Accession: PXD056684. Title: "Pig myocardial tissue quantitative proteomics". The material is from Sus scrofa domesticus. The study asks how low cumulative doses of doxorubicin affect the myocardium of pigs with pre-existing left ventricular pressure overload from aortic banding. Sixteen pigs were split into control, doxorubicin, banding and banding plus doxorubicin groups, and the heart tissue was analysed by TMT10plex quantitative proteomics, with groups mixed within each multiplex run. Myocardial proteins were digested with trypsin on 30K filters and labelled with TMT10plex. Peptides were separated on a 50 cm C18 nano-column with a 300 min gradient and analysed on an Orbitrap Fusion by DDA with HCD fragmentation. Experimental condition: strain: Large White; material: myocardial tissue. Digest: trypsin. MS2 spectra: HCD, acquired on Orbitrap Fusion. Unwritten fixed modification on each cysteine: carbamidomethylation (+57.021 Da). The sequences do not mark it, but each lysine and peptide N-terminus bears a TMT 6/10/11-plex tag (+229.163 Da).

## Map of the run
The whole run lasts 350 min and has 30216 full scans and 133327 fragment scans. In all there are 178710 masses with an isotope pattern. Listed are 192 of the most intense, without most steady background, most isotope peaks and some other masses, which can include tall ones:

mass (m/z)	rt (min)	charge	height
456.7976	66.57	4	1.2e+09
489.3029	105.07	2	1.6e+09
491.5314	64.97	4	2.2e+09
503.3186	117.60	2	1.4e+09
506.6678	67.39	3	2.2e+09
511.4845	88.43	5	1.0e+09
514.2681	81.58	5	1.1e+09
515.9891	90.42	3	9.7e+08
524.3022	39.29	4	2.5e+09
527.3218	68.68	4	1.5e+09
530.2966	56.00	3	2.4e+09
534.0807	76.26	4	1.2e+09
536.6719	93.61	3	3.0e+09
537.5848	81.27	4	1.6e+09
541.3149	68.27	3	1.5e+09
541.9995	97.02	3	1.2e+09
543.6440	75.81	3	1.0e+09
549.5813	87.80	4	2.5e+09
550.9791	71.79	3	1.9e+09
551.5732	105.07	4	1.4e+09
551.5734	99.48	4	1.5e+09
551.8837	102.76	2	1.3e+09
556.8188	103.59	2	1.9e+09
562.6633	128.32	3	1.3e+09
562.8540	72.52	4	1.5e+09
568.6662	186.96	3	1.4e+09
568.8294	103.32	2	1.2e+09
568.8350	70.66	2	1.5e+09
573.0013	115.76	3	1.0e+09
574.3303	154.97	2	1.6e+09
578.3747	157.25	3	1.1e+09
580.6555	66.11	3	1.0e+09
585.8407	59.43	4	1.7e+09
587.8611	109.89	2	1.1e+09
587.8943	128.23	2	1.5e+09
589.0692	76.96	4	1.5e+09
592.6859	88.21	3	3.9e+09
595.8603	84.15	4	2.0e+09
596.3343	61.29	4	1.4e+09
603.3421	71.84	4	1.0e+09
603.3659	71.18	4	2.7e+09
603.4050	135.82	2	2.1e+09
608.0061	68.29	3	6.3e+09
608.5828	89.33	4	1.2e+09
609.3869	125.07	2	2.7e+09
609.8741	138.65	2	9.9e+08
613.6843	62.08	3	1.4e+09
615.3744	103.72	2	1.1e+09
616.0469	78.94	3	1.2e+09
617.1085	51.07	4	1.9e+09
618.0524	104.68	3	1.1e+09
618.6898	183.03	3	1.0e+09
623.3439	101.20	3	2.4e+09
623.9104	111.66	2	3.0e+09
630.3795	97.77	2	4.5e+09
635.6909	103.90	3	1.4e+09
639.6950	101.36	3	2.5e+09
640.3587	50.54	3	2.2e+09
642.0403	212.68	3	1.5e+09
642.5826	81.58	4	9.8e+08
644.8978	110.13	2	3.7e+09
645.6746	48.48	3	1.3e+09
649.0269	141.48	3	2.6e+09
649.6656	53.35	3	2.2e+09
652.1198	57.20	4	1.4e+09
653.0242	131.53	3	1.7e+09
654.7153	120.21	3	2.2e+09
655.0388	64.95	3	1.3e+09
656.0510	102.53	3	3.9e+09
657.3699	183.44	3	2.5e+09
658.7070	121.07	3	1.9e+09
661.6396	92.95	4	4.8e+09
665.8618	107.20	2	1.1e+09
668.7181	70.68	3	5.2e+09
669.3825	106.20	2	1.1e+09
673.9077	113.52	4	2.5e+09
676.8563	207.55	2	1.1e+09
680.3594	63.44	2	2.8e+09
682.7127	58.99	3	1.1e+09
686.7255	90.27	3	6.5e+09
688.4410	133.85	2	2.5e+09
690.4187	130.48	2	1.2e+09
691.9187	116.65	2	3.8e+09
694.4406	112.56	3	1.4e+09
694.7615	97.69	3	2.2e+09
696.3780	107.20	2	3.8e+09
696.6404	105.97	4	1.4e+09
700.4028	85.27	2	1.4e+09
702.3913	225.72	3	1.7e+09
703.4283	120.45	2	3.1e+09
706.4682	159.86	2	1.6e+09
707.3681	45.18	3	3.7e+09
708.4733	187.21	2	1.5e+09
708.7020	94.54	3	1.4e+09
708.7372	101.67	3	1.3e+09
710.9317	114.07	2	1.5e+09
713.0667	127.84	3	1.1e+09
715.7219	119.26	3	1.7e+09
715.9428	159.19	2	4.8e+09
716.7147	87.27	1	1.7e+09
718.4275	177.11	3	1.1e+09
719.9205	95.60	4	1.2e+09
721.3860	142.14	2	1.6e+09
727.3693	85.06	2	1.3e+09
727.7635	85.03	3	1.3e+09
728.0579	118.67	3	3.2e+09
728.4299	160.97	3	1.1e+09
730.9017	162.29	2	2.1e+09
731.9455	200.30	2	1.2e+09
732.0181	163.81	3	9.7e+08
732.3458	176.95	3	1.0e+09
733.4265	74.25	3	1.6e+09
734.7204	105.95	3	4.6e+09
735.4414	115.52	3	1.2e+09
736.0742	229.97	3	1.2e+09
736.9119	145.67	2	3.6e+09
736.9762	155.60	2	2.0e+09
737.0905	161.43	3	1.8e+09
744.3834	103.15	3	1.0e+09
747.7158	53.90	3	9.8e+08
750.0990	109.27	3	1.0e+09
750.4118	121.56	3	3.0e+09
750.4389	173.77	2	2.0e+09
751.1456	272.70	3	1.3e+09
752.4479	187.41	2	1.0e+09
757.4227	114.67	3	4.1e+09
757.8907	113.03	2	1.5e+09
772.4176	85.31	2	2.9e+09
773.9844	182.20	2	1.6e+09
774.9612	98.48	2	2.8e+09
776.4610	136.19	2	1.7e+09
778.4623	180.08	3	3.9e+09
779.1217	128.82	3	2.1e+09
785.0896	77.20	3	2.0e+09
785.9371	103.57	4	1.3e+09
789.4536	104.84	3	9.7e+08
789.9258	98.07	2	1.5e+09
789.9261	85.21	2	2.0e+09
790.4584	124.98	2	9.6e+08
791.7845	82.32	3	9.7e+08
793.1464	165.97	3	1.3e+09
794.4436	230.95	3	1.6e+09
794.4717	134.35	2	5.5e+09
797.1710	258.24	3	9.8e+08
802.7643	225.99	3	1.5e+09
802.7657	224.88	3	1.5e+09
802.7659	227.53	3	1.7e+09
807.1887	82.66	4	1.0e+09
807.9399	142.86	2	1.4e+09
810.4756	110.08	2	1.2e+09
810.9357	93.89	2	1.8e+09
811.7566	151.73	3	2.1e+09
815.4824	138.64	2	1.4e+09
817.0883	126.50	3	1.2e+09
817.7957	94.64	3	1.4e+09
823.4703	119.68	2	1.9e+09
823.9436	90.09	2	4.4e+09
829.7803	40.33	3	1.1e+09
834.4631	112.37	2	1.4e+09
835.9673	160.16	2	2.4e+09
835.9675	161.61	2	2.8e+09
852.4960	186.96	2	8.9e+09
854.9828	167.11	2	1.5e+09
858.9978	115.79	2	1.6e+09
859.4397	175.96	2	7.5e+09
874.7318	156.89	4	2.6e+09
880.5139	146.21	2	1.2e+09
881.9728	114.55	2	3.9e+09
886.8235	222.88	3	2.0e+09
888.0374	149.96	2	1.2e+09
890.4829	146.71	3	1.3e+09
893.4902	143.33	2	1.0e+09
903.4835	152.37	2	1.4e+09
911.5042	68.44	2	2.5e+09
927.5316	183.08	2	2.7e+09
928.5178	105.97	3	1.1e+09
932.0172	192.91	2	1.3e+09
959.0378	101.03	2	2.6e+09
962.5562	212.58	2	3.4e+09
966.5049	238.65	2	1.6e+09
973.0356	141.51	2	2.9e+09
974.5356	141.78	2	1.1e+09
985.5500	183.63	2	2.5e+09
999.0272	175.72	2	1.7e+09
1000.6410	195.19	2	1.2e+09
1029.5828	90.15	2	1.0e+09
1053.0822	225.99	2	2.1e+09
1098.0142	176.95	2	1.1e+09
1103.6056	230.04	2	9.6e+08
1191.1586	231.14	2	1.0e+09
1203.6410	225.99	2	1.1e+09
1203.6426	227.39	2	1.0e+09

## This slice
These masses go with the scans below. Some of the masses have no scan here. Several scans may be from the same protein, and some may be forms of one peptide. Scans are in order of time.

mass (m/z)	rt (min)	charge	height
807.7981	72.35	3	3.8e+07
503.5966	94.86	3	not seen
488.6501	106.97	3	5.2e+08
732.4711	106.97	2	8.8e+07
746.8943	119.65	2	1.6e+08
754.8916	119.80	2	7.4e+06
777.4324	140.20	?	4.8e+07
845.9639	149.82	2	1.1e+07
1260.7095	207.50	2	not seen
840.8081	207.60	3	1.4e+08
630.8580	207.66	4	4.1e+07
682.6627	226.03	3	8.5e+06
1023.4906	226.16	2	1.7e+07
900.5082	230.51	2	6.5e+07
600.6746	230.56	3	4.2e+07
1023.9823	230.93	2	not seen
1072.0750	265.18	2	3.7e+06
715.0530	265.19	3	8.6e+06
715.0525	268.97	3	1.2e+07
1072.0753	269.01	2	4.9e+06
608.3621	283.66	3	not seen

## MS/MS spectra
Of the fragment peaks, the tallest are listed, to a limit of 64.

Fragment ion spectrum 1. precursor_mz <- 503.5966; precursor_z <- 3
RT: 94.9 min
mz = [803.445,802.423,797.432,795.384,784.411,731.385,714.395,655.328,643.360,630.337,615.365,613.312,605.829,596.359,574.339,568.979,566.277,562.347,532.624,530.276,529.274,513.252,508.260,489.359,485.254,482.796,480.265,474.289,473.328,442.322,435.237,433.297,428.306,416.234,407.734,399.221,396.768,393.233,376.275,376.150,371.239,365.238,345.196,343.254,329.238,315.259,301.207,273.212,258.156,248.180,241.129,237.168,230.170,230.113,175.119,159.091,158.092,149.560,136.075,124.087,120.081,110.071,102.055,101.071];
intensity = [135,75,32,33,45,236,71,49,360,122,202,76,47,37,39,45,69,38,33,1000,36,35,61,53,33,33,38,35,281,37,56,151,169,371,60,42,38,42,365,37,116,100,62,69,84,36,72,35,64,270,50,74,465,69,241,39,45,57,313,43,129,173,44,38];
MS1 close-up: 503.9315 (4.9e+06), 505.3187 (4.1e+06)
Peak labels:
175.119	y1 +R
435.237	y3 +LM[Oxidation]
566.277	y4 +M
795.384	y6 +TQ
301.207	b1 +A
416.234	b2 +D
530.276	b3 +N
643.360	b4 +L
714.395	b5 +A
158.092	y1-17
258.156	y2-64
371.239	y3-64
630.337	y5-64
731.385	y6-64
802.423	y7-64
513.252	b3-17
797.432	b6-18
273.212	a1
615.365	a4
101.071	immonium Q
230.170	intact tag
First choice: ADNLATQMLM[Oxidation]R (0.85); alternatively ADNLATQM[Oxidation]LMR (0.10)
The site of the modification is ambiguous.

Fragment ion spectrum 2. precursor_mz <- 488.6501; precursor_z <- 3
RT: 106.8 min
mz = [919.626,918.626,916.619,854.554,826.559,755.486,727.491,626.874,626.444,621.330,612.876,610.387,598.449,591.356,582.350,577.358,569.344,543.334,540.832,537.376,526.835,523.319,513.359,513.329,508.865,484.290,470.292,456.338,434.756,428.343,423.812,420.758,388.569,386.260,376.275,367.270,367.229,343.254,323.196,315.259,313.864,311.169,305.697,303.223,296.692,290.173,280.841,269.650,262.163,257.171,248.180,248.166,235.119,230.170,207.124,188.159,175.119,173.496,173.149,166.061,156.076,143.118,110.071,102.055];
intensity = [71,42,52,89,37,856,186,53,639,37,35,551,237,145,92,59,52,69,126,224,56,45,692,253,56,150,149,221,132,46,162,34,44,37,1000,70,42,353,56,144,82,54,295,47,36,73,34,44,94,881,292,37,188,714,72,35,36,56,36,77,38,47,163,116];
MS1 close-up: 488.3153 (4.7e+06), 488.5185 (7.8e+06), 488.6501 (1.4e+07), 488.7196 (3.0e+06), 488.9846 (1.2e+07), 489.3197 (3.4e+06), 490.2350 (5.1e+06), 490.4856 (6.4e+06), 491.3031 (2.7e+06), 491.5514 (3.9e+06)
Peak labels:
376.275	y1 +K
513.329	y2 +H
257.171	y2^2
610.387	y3 +P
305.697	y3^2
343.254	b1 +L
456.338	b2 +I
513.359	b3 +G
626.444	b4 +I
755.486	b5 +E
854.554	b6 +V
315.259	a1
428.343	a2
598.449	a4
727.491	a5
826.559	a6
207.124	internal-PH-28
235.119	internal-PH
102.055	immonium E
110.071	immonium H
230.170	intact tag
First choice: LIGIEVPHK (0.99)

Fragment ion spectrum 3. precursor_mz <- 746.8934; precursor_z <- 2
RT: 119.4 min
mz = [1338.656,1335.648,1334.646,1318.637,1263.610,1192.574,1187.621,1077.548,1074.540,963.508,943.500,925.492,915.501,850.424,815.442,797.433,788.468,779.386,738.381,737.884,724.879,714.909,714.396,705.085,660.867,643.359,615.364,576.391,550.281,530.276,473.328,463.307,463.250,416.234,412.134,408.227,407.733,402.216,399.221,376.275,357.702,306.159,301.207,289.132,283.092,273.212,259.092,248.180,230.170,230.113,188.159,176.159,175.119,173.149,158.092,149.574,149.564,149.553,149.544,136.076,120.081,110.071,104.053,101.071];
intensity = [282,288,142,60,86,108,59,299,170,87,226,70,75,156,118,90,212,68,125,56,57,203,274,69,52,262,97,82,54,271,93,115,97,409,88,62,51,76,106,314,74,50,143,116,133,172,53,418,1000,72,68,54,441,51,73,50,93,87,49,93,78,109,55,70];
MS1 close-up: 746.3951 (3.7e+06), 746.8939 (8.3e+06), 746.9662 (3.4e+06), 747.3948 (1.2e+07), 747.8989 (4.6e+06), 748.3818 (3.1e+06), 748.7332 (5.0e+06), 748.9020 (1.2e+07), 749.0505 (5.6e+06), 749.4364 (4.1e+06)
Relative to scan 1, the neutral mass is about 16.00 Da lighter. The peaks in common include that scan's b1, b2, b3, b4, b5 and y1. Shifted by that mass: that scan's y4 to 550.281, y6 to 779.386.
Peak labels:
175.119	y1 +R
306.159	y2 +M
550.281	y4 +ML
779.386	y6 +TQ
850.424	y7 +A
963.508	y8 +L
1077.548	y9 +N
1192.574	y10 +D
301.207	b1 +A
416.234	b2 +D
530.276	b3 +N
643.359	b4 +L
714.396	b5 +A
815.442	b6 +T
943.500	b7 +Q
1074.540	b8 +M
1187.621	b9 +L
158.092	y1-17
289.132	y2-17
402.216	y3-17
797.433	b6-18
925.492	b7-18
273.212	a1
615.364	a4
915.501	a7
737.884	precursor-18^2
738.381	precursor-17^2
230.113	internal-TQ
101.071	immonium Q
104.053	immonium M
230.170	intact tag
First choice: ADNLATQMLMR (0.99)

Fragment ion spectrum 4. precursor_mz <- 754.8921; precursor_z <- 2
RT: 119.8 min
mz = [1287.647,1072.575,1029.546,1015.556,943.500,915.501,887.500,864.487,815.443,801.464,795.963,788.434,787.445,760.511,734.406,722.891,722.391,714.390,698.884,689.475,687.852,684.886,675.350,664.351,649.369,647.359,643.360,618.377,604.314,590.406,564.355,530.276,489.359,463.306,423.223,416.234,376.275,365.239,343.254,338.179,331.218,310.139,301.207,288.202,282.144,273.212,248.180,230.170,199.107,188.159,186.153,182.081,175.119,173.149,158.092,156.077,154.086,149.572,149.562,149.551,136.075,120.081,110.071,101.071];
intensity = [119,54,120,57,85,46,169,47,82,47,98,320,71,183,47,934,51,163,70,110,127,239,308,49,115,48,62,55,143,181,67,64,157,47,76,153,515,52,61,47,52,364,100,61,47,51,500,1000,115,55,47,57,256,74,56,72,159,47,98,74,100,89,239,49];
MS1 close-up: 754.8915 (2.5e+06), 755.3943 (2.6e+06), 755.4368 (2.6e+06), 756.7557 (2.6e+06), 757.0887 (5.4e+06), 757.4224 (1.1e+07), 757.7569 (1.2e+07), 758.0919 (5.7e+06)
Same neutral mass as scan 1, in a different charge state, but 25 min later. A modification may sit on another residue here, which would move the fragments between the two sites. The peaks in common include that scan's b1, b2, b3, b4, b5 and y1.
Peak labels:
175.119	y1 +R
301.207	b1 +A
416.234	b2 +D
530.276	b3 +N
643.360	b4 +L
714.390	b5 +A
815.443	b6 +T
943.500	b7 +Q
158.092	y1-17
1029.546	y9-64
273.212	a1
787.445	a6
915.501	a7
722.891	precursor-64^2
101.071	immonium Q
230.170	intact tag
First choice: ADNLATQM[Oxidation]LMR (0.50); alternatively ADNLATQMLM[Oxidation]R (0.35)
The site of the modification is ambiguous.

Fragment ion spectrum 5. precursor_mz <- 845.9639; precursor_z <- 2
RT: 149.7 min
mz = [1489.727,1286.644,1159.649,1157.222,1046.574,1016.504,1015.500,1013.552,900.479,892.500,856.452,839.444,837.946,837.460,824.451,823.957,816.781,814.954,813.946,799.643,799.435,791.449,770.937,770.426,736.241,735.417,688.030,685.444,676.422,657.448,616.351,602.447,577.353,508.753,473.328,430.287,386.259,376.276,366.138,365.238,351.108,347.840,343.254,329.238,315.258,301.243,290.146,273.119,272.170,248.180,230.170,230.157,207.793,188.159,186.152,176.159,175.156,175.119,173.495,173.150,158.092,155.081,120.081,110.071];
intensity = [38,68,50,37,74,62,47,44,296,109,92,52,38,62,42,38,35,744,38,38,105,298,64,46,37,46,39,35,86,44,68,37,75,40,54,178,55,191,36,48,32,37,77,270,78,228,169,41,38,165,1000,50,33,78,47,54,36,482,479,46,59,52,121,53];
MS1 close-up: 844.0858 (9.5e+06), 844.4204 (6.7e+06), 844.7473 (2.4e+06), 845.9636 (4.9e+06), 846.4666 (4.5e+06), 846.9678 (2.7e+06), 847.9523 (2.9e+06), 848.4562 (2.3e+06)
Peak labels:
175.119	y1 +R
290.146	y2 +N[Deamidated]
799.435	y7
900.479	y8 +T
1015.500	y9 +D
329.238	b1 +V
430.287	b2 +T
577.353	b3 +F
676.422	b4 +V
791.449	b5 +D
892.500	b6 +T
1046.574	b8 +PG
1159.649	b9 +I
158.092	y1-17
273.119	y2-17
301.243	a1
837.460	precursor-17^2
120.081	immonium F
230.170	intact tag
First choice: VTFVDTPGIIEN[Deamidated]R (0.99)

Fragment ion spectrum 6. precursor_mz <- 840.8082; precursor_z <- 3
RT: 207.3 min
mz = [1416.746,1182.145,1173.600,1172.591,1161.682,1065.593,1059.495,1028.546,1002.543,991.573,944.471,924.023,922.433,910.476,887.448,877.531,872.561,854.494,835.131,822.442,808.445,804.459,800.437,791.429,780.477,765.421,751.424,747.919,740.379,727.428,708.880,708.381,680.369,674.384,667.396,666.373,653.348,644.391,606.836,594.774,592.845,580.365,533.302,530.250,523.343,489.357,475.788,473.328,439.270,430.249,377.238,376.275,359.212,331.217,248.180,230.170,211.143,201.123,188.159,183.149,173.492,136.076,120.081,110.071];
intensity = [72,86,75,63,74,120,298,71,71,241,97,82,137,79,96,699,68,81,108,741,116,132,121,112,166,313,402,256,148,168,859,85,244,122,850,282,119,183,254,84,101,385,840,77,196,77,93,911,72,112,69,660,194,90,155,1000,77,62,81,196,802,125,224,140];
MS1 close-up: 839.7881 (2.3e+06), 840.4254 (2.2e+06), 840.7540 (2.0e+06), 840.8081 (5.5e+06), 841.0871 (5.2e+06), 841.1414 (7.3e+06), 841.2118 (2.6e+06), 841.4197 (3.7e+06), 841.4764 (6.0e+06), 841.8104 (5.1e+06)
Peak labels:
376.275	y1 +K
523.343	y2 +F
580.365	y3 +G
667.396	y4 +S
780.477	y5 +I
877.531	y6 +P
439.270	y6^2
991.573	y7 +N
1161.682	y9 +GI
359.212	b1 +E
430.249	b2 +A
475.788	b4^2 +YK
1065.593	b5 +D
533.302	b5^2
606.836	b6^2 +F
680.369	b7^2 +F
1416.746	b8 +G
708.880	b8^2
765.421	b9^2 +I
822.442	b10^2 +N
331.217	a1
835.131	precursor-17^3
183.149	internal-PI-28
201.123	internal-IS
211.143	internal-PI
120.081	immonium F
136.076	immonium Y
230.170	intact tag
First choice: EAYKDFFGINPISGFK (0.99)

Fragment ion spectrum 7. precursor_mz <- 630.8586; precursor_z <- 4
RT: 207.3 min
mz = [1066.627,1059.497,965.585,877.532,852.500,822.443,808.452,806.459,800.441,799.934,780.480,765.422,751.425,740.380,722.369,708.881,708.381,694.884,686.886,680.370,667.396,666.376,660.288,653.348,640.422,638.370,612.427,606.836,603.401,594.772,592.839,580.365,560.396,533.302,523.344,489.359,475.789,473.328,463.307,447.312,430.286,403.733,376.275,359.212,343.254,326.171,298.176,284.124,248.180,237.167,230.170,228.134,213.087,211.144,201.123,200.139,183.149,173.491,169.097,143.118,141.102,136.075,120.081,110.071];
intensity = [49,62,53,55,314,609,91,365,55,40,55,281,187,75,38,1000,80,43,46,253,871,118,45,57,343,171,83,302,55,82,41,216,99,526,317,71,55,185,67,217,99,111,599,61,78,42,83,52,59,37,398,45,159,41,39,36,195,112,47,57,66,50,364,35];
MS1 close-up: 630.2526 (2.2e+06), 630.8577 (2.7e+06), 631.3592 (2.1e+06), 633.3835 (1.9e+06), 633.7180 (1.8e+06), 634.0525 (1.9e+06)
The same neutral mass as scan 6, in a different charge state and at about the same time. Shared peaks include that scan's b9^2, b10^2, y1, y2, y3, y4, y5 and y6.
Peak labels:
376.275	y1 +K
523.344	y2 +F
580.365	y3 +G
667.396	y4 +S
780.480	y5 +I
877.532	y6 +P
359.212	b1 +E
475.789	b4^2 +AYK
533.302	b5^2 +D
606.836	b6^2 +F
680.370	b7^2 +F
708.881	b8^2 +G
765.422	b9^2 +I
822.443	b10^2 +N
183.149	internal-PI-28
200.139	internal-IN-28
201.123	internal-IS
211.144	internal-PI
228.134	internal-IN
298.176	internal-PIS
120.081	immonium F
136.075	immonium Y
230.170	intact tag
First choice: EAYKDFFGINPISGFK (0.99)

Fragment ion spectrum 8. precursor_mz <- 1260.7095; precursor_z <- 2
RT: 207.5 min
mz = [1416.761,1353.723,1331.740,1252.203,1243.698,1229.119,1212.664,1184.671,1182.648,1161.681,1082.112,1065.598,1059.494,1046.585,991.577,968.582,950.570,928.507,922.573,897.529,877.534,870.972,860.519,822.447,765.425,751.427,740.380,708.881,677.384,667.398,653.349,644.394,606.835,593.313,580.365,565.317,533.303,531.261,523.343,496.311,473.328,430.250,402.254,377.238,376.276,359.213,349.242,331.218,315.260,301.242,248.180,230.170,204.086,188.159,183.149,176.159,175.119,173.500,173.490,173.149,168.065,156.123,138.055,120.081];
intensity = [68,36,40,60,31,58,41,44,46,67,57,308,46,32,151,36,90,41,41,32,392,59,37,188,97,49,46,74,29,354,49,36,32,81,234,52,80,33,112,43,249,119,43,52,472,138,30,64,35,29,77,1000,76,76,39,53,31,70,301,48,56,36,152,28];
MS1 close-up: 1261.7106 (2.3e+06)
Same neutral mass as scan 7, in a different charge state and at about the same time. Recurring here: scan 7's b8^2, b9^2, b10^2, y1, y2, y3, y4 and y6.
Peak labels:
376.276	y1 +K
523.343	y2 +F
580.365	y3 +G
667.398	y4 +S
877.534	y6 +PI
991.577	y7 +N
1161.681	y9 +GI
359.213	b1 +E
430.250	b2 +A
593.313	b3 +Y
950.570	b4 +K
1065.598	b5 +D
1212.664	b6 +F
1416.761	b8 +FG
708.881	b8^2
765.425	b9^2 +I
822.447	b10^2 +N
870.972	b11^2 +P
331.218	a1
402.254	a2
565.317	a3
922.573	a4
1184.671	a6
1252.203	precursor-17^2
120.081	immonium F
230.170	intact tag
First choice: EAYKDFFGINPISGFK (0.99)

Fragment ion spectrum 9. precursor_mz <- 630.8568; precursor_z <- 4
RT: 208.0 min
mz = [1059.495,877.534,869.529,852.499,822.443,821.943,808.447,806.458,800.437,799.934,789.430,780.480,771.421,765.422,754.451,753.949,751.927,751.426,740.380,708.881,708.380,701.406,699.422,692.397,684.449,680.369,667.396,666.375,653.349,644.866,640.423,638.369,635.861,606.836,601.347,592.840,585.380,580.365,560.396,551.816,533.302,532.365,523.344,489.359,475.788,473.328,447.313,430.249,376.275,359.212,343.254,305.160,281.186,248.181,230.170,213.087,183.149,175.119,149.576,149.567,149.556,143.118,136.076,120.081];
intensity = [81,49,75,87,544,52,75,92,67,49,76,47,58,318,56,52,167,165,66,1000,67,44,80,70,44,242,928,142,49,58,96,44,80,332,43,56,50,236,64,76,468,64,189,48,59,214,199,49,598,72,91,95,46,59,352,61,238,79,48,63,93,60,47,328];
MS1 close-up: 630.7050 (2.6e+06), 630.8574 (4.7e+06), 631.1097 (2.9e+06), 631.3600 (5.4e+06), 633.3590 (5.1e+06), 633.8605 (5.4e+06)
Same neutral mass as scan 6, at another charge. The peaks in common include that scan's b9^2, b10^2, y1, y2, y3, y4, y5 and y6.
Peak labels:
376.275	y1 +K
523.344	y2 +F
580.365	y3 +G
667.396	y4 +S
780.480	y5 +I
877.534	y6 +P
359.212	b1 +E
430.249	b2 +A
475.788	b4^2 +YK
533.302	b5^2 +D
606.836	b6^2 +F
680.369	b7^2 +F
708.881	b8^2 +G
765.422	b9^2 +I
822.443	b10^2 +N
120.081	immonium F
136.076	immonium Y
230.170	intact tag
First choice: EAYKDFFGINPISGFK (0.99)

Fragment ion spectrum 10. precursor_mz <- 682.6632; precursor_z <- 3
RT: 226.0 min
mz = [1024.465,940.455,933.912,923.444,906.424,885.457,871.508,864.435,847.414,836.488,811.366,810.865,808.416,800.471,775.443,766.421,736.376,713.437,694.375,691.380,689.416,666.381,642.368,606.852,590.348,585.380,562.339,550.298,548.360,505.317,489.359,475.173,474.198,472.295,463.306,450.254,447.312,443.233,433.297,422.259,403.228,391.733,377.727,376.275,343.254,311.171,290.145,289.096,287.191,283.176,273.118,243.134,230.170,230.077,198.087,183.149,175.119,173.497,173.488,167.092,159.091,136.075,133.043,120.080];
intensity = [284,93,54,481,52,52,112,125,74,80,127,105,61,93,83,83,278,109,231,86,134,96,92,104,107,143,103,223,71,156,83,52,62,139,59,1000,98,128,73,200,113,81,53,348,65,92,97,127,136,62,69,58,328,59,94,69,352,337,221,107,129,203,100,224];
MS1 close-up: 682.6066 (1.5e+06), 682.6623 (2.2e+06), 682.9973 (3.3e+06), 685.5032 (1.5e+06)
Peak labels:
175.119	y1 +R
290.145	y2 +D
403.228	y3 +I
550.298	y4 +F
736.376	y5 +W
864.435	y6 +Q
1024.465	y7 +C
287.191	b1 +G
450.254	b2 +Y
694.375	b4 +PF
808.416	b5 +N
923.444	b6 +D
273.118	y2-17
847.414	y6-17
906.424	b6-17
422.259	a2
666.381	a4
230.077	internal-ND
289.096	internal-CQ
474.198	internal-PFND
475.173	internal-CQW
120.080	immonium F
133.043	immonium C(cam)
136.075	immonium Y
159.091	immonium W
230.170	intact tag
First choice: GYPFNDVCQWFIDR (0.99)

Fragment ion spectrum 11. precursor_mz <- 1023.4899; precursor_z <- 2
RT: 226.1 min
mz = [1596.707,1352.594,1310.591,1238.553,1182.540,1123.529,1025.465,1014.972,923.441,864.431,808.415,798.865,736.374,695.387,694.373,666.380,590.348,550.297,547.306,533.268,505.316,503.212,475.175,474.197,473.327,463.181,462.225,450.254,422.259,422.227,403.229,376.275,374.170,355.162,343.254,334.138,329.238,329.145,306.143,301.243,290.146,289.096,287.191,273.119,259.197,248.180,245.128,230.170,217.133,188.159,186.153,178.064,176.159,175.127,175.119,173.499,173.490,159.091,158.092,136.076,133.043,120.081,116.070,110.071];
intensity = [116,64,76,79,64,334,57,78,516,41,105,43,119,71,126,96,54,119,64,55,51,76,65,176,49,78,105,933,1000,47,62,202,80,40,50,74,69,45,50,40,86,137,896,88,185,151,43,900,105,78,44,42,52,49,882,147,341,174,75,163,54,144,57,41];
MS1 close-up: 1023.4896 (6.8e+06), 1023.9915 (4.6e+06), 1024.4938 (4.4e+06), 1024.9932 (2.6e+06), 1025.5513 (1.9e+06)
The same neutral mass as scan 10, in a different charge state and at about the same time. Shared peaks include that scan's b5, b6, y1, y2, y3, y4, y5 and y6.
Peak labels:
175.119	y1 +R
290.146	y2 +D
403.229	y3 +I
550.297	y4 +F
736.374	y5 +W
864.431	y6 +Q
1123.529	y8 +VC
1238.553	y9 +D
1352.594	y10 +N
1596.707	y12 +PF
798.865	y12^2
287.191	b1 +G
450.254	b2 +Y
547.306	b3 +P
694.373	b4 +F
808.415	b5 +N
923.441	b6 +D
1182.540	b8 +VC
1310.591	b9 +Q
158.092	y1-17
273.119	y2-17
533.268	y4-17
259.197	a1
422.259	a2
666.380	a4
1014.972	precursor-17^2
217.133	internal-PF-28
245.128	internal-PF
289.096	internal-CQ
329.145	internal-NDV
474.197	internal-PFND
475.175	internal-CQW
120.081	immonium F
133.043	immonium C(cam)
136.076	immonium Y
159.091	immonium W
230.170	intact tag
First choice: GYPFNDVCQWFIDR (0.99)

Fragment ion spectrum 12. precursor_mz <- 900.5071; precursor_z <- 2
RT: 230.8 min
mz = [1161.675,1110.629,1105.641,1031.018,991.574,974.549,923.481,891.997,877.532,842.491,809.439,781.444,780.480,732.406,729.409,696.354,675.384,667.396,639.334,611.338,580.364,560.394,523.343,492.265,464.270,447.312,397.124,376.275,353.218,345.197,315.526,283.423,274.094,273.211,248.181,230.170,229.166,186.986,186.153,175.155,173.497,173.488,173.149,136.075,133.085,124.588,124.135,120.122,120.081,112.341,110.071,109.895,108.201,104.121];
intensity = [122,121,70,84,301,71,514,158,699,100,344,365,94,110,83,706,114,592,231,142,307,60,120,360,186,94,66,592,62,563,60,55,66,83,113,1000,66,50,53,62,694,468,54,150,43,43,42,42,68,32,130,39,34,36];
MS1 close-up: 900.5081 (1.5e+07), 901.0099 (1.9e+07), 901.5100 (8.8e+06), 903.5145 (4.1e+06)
Compared with scan 9, this peptide measures about 720.40 Da lighter. Recurring here: scan 9's y1, y2, y3, y4, y5 and y6.
Peak labels:
376.275	y1 +K
523.343	y2 +F
580.364	y3 +G
667.396	y4 +S
780.480	y5 +I
877.532	y6 +P
991.574	y7 +N
1161.675	y9 +GI
345.197	b1 +D
492.265	b2 +F
639.334	b3 +F
696.354	b4 +G
809.439	b5 +I
923.481	b6 +N
974.549	y7-17
464.270	a2
611.338	a3
781.444	a5
891.997	precursor-17^2
120.081	immonium F
230.170	intact tag
First choice: DFFGINPISGFK (0.99)

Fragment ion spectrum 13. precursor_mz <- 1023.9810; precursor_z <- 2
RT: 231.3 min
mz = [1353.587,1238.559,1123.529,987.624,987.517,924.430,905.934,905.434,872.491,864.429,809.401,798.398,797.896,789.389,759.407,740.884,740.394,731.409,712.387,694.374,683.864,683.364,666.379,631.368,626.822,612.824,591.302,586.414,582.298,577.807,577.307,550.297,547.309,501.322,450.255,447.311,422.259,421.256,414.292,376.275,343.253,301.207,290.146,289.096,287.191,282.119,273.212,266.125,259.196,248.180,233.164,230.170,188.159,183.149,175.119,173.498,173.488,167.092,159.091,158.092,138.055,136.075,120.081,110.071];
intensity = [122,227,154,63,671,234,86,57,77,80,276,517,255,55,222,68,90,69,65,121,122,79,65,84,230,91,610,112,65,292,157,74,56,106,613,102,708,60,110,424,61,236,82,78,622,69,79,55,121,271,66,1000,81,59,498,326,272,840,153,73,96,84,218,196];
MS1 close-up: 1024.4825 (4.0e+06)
Relative to scan 10, this peptide measures about 0.98 Da heavier. Shared peaks include scan 10's b1, b2, b4, y1, y2, y4 and y6. Moved by the same mass: scan 10's b5 to 809.401, b6 to 924.430.
Peak labels:
175.119	y1 +R
290.146	y2 +D
550.297	y4 +FI
864.429	y6 +QW
1123.529	y8 +VC
1238.559	y9 +D
1353.587	y10 +N[Deamidated]
287.191	b1 +G
450.255	b2 +Y
547.309	b3 +P
694.374	b4 +F
809.401	b5 +N[Deamidated]
924.430	b6 +D
158.092	y1-17
259.196	a1
422.259	a2
666.379	a4
120.081	immonium F
136.075	immonium Y
159.091	immonium W
230.170	intact tag
First choice: GYPFN[Deamidated]DVCQWFIDR (0.99)

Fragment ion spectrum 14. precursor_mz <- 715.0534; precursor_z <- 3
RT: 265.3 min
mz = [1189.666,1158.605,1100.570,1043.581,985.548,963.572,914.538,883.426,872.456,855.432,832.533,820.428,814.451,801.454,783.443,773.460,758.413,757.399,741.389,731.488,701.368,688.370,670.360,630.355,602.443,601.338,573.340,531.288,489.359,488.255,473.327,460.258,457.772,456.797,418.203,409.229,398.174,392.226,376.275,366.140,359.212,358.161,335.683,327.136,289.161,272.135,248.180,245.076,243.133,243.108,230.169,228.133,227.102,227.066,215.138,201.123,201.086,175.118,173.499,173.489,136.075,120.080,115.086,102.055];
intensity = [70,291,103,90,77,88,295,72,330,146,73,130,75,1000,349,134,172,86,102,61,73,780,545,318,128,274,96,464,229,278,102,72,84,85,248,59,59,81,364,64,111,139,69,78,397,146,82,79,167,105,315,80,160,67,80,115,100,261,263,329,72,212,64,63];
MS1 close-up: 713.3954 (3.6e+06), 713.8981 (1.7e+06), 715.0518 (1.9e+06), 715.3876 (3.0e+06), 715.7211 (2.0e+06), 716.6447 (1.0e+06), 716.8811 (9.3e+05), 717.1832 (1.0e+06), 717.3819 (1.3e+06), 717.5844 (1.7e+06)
Peak labels:
175.118	y1 +R
289.161	y2 +N
418.203	y3 +E
531.288	y4 +I
630.355	y5 +V
758.413	y6 +Q
872.456	y7 +N
985.548	y8 +L
1100.570	y9 +D
359.212	b1 +E
488.255	b2 +E
601.338	b3 +I
688.370	b4 +S
801.454	b5 +L
914.538	b6 +L
1043.581	b7 +E
1158.605	b8 +D
272.135	y2-17
741.389	y6-17
855.432	y7-17
670.360	b4-18
783.443	b5-18
460.258	a2
573.340	a3
773.460	a5
201.123	internal-IS
215.138	internal-EI-28
227.066	internal-ED-18
228.133	internal-LN
243.108	internal-NQ
243.133	internal-EI
245.076	internal-ED
358.161	internal-LED
102.055	immonium E
230.169	intact tag
First choice: EEISLLEDLNQVIENR (0.99)

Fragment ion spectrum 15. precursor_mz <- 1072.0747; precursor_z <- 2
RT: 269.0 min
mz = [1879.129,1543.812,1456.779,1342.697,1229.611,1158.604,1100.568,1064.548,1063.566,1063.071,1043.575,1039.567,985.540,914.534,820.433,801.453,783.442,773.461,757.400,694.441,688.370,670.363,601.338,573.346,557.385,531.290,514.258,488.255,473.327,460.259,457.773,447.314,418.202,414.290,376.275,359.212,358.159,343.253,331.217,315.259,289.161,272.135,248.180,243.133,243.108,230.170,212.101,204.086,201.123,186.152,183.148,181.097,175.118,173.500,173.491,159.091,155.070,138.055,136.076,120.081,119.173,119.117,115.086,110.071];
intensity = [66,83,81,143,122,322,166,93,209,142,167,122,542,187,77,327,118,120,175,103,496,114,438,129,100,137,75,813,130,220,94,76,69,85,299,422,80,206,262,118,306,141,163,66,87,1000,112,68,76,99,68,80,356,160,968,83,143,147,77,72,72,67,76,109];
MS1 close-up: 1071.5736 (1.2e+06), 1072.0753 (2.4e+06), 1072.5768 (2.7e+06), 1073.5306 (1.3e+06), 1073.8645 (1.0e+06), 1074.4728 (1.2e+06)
The same neutral mass as scan 14, at another charge, but 4 min later. The peaks in common include that scan's b7, b8, y1, y2, y3, y4, y8 and y9.
Peak labels:
175.118	y1 +R
289.161	y2 +N
418.202	y3 +E
531.290	y4 +I
985.540	y8
1100.568	y9 +D
1229.611	y10 +E
1342.697	y11 +L
359.212	b1 +E
488.255	b2 +E
601.338	b3 +I
688.370	b4 +S
801.453	b5 +L
914.534	b6 +L
1043.575	b7 +E
1158.604	b8 +D
272.135	y2-17
514.258	y4-17
670.363	b4-18
783.442	b5-18
331.217	a1
460.259	a2
573.346	a3
773.461	a5
1063.071	precursor-18^2
1063.566	precursor-17^2
201.123	internal-IS
243.108	internal-NQ
243.133	internal-EI
358.159	internal-LED
230.170	intact tag
First choice: EEISLLEDLNQVIENR (0.99)

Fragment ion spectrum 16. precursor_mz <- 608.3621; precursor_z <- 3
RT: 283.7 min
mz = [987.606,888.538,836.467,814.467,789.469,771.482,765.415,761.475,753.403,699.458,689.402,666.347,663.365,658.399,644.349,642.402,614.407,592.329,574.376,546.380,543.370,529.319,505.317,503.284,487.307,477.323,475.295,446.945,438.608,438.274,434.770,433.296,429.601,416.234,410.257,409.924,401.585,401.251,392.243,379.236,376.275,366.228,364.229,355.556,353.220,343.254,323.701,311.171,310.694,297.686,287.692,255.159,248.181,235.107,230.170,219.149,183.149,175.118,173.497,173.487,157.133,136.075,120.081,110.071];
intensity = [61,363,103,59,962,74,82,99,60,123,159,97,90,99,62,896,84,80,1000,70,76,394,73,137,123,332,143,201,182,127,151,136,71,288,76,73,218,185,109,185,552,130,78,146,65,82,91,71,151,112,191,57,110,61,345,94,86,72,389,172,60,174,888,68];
Peak labels:
376.275	y1 +K
477.323	y2 +T
574.376	y3 +P
287.692	y3^2
689.402	y4 +D
836.467	y5 +F
416.234	b2 +AD
529.319	b3 +L
642.402	b4 +I
789.469	b5 +F
888.538	b6 +V
987.606	b7 +V
614.407	a4
761.475	a5
120.081	immonium F
230.170	intact tag
First choice: ADLIFVVFDPTK (0.99)

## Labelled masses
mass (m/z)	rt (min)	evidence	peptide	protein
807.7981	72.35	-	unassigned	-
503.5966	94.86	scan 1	ADNLATQMLM[Oxidation]R (site uncertain)	SRL
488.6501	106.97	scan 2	LIGIEVPHK	SRL
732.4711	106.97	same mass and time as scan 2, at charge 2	LIGIEVPHK	SRL
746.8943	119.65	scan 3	ADNLATQMLMR	SRL
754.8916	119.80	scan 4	ADNLATQM[Oxidation]LMR (site uncertain)	SRL
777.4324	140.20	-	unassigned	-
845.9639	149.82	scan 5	VTFVDTPGIIEN[Deamidated]R	SRL
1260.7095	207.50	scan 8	EAYKDFFGINPISGFK	SRL
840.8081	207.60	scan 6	EAYKDFFGINPISGFK	SRL
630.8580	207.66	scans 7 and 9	EAYKDFFGINPISGFK	SRL
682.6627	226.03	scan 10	GYPFNDVCQWFIDR	SRL
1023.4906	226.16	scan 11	GYPFNDVCQWFIDR	SRL
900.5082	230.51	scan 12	DFFGINPISGFK	SRL
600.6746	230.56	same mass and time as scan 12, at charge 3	DFFGINPISGFK	SRL
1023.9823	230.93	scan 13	GYPFN[Deamidated]DVCQWFIDR	SRL
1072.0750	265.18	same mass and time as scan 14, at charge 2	EEISLLEDLNQVIENR	SRL
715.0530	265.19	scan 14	EEISLLEDLNQVIENR	SRL
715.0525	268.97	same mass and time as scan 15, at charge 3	EEISLLEDLNQVIENR	SRL
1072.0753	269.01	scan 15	EEISLLEDLNQVIENR	SRL
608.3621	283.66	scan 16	ADLIFVVFDPTK	SRL

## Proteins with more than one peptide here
- Scans 1, 2, 3, 4, 5, 6, 7, 8, 9, 10, 11, 12, 13, 14, 15 and 16: 8 peptides of Sarcalumenin (SRL, F1RK48). These scans cover residues 504-512, 517-529, 535-560, 588-598, 641-656 and 730-745 of its 804 residues.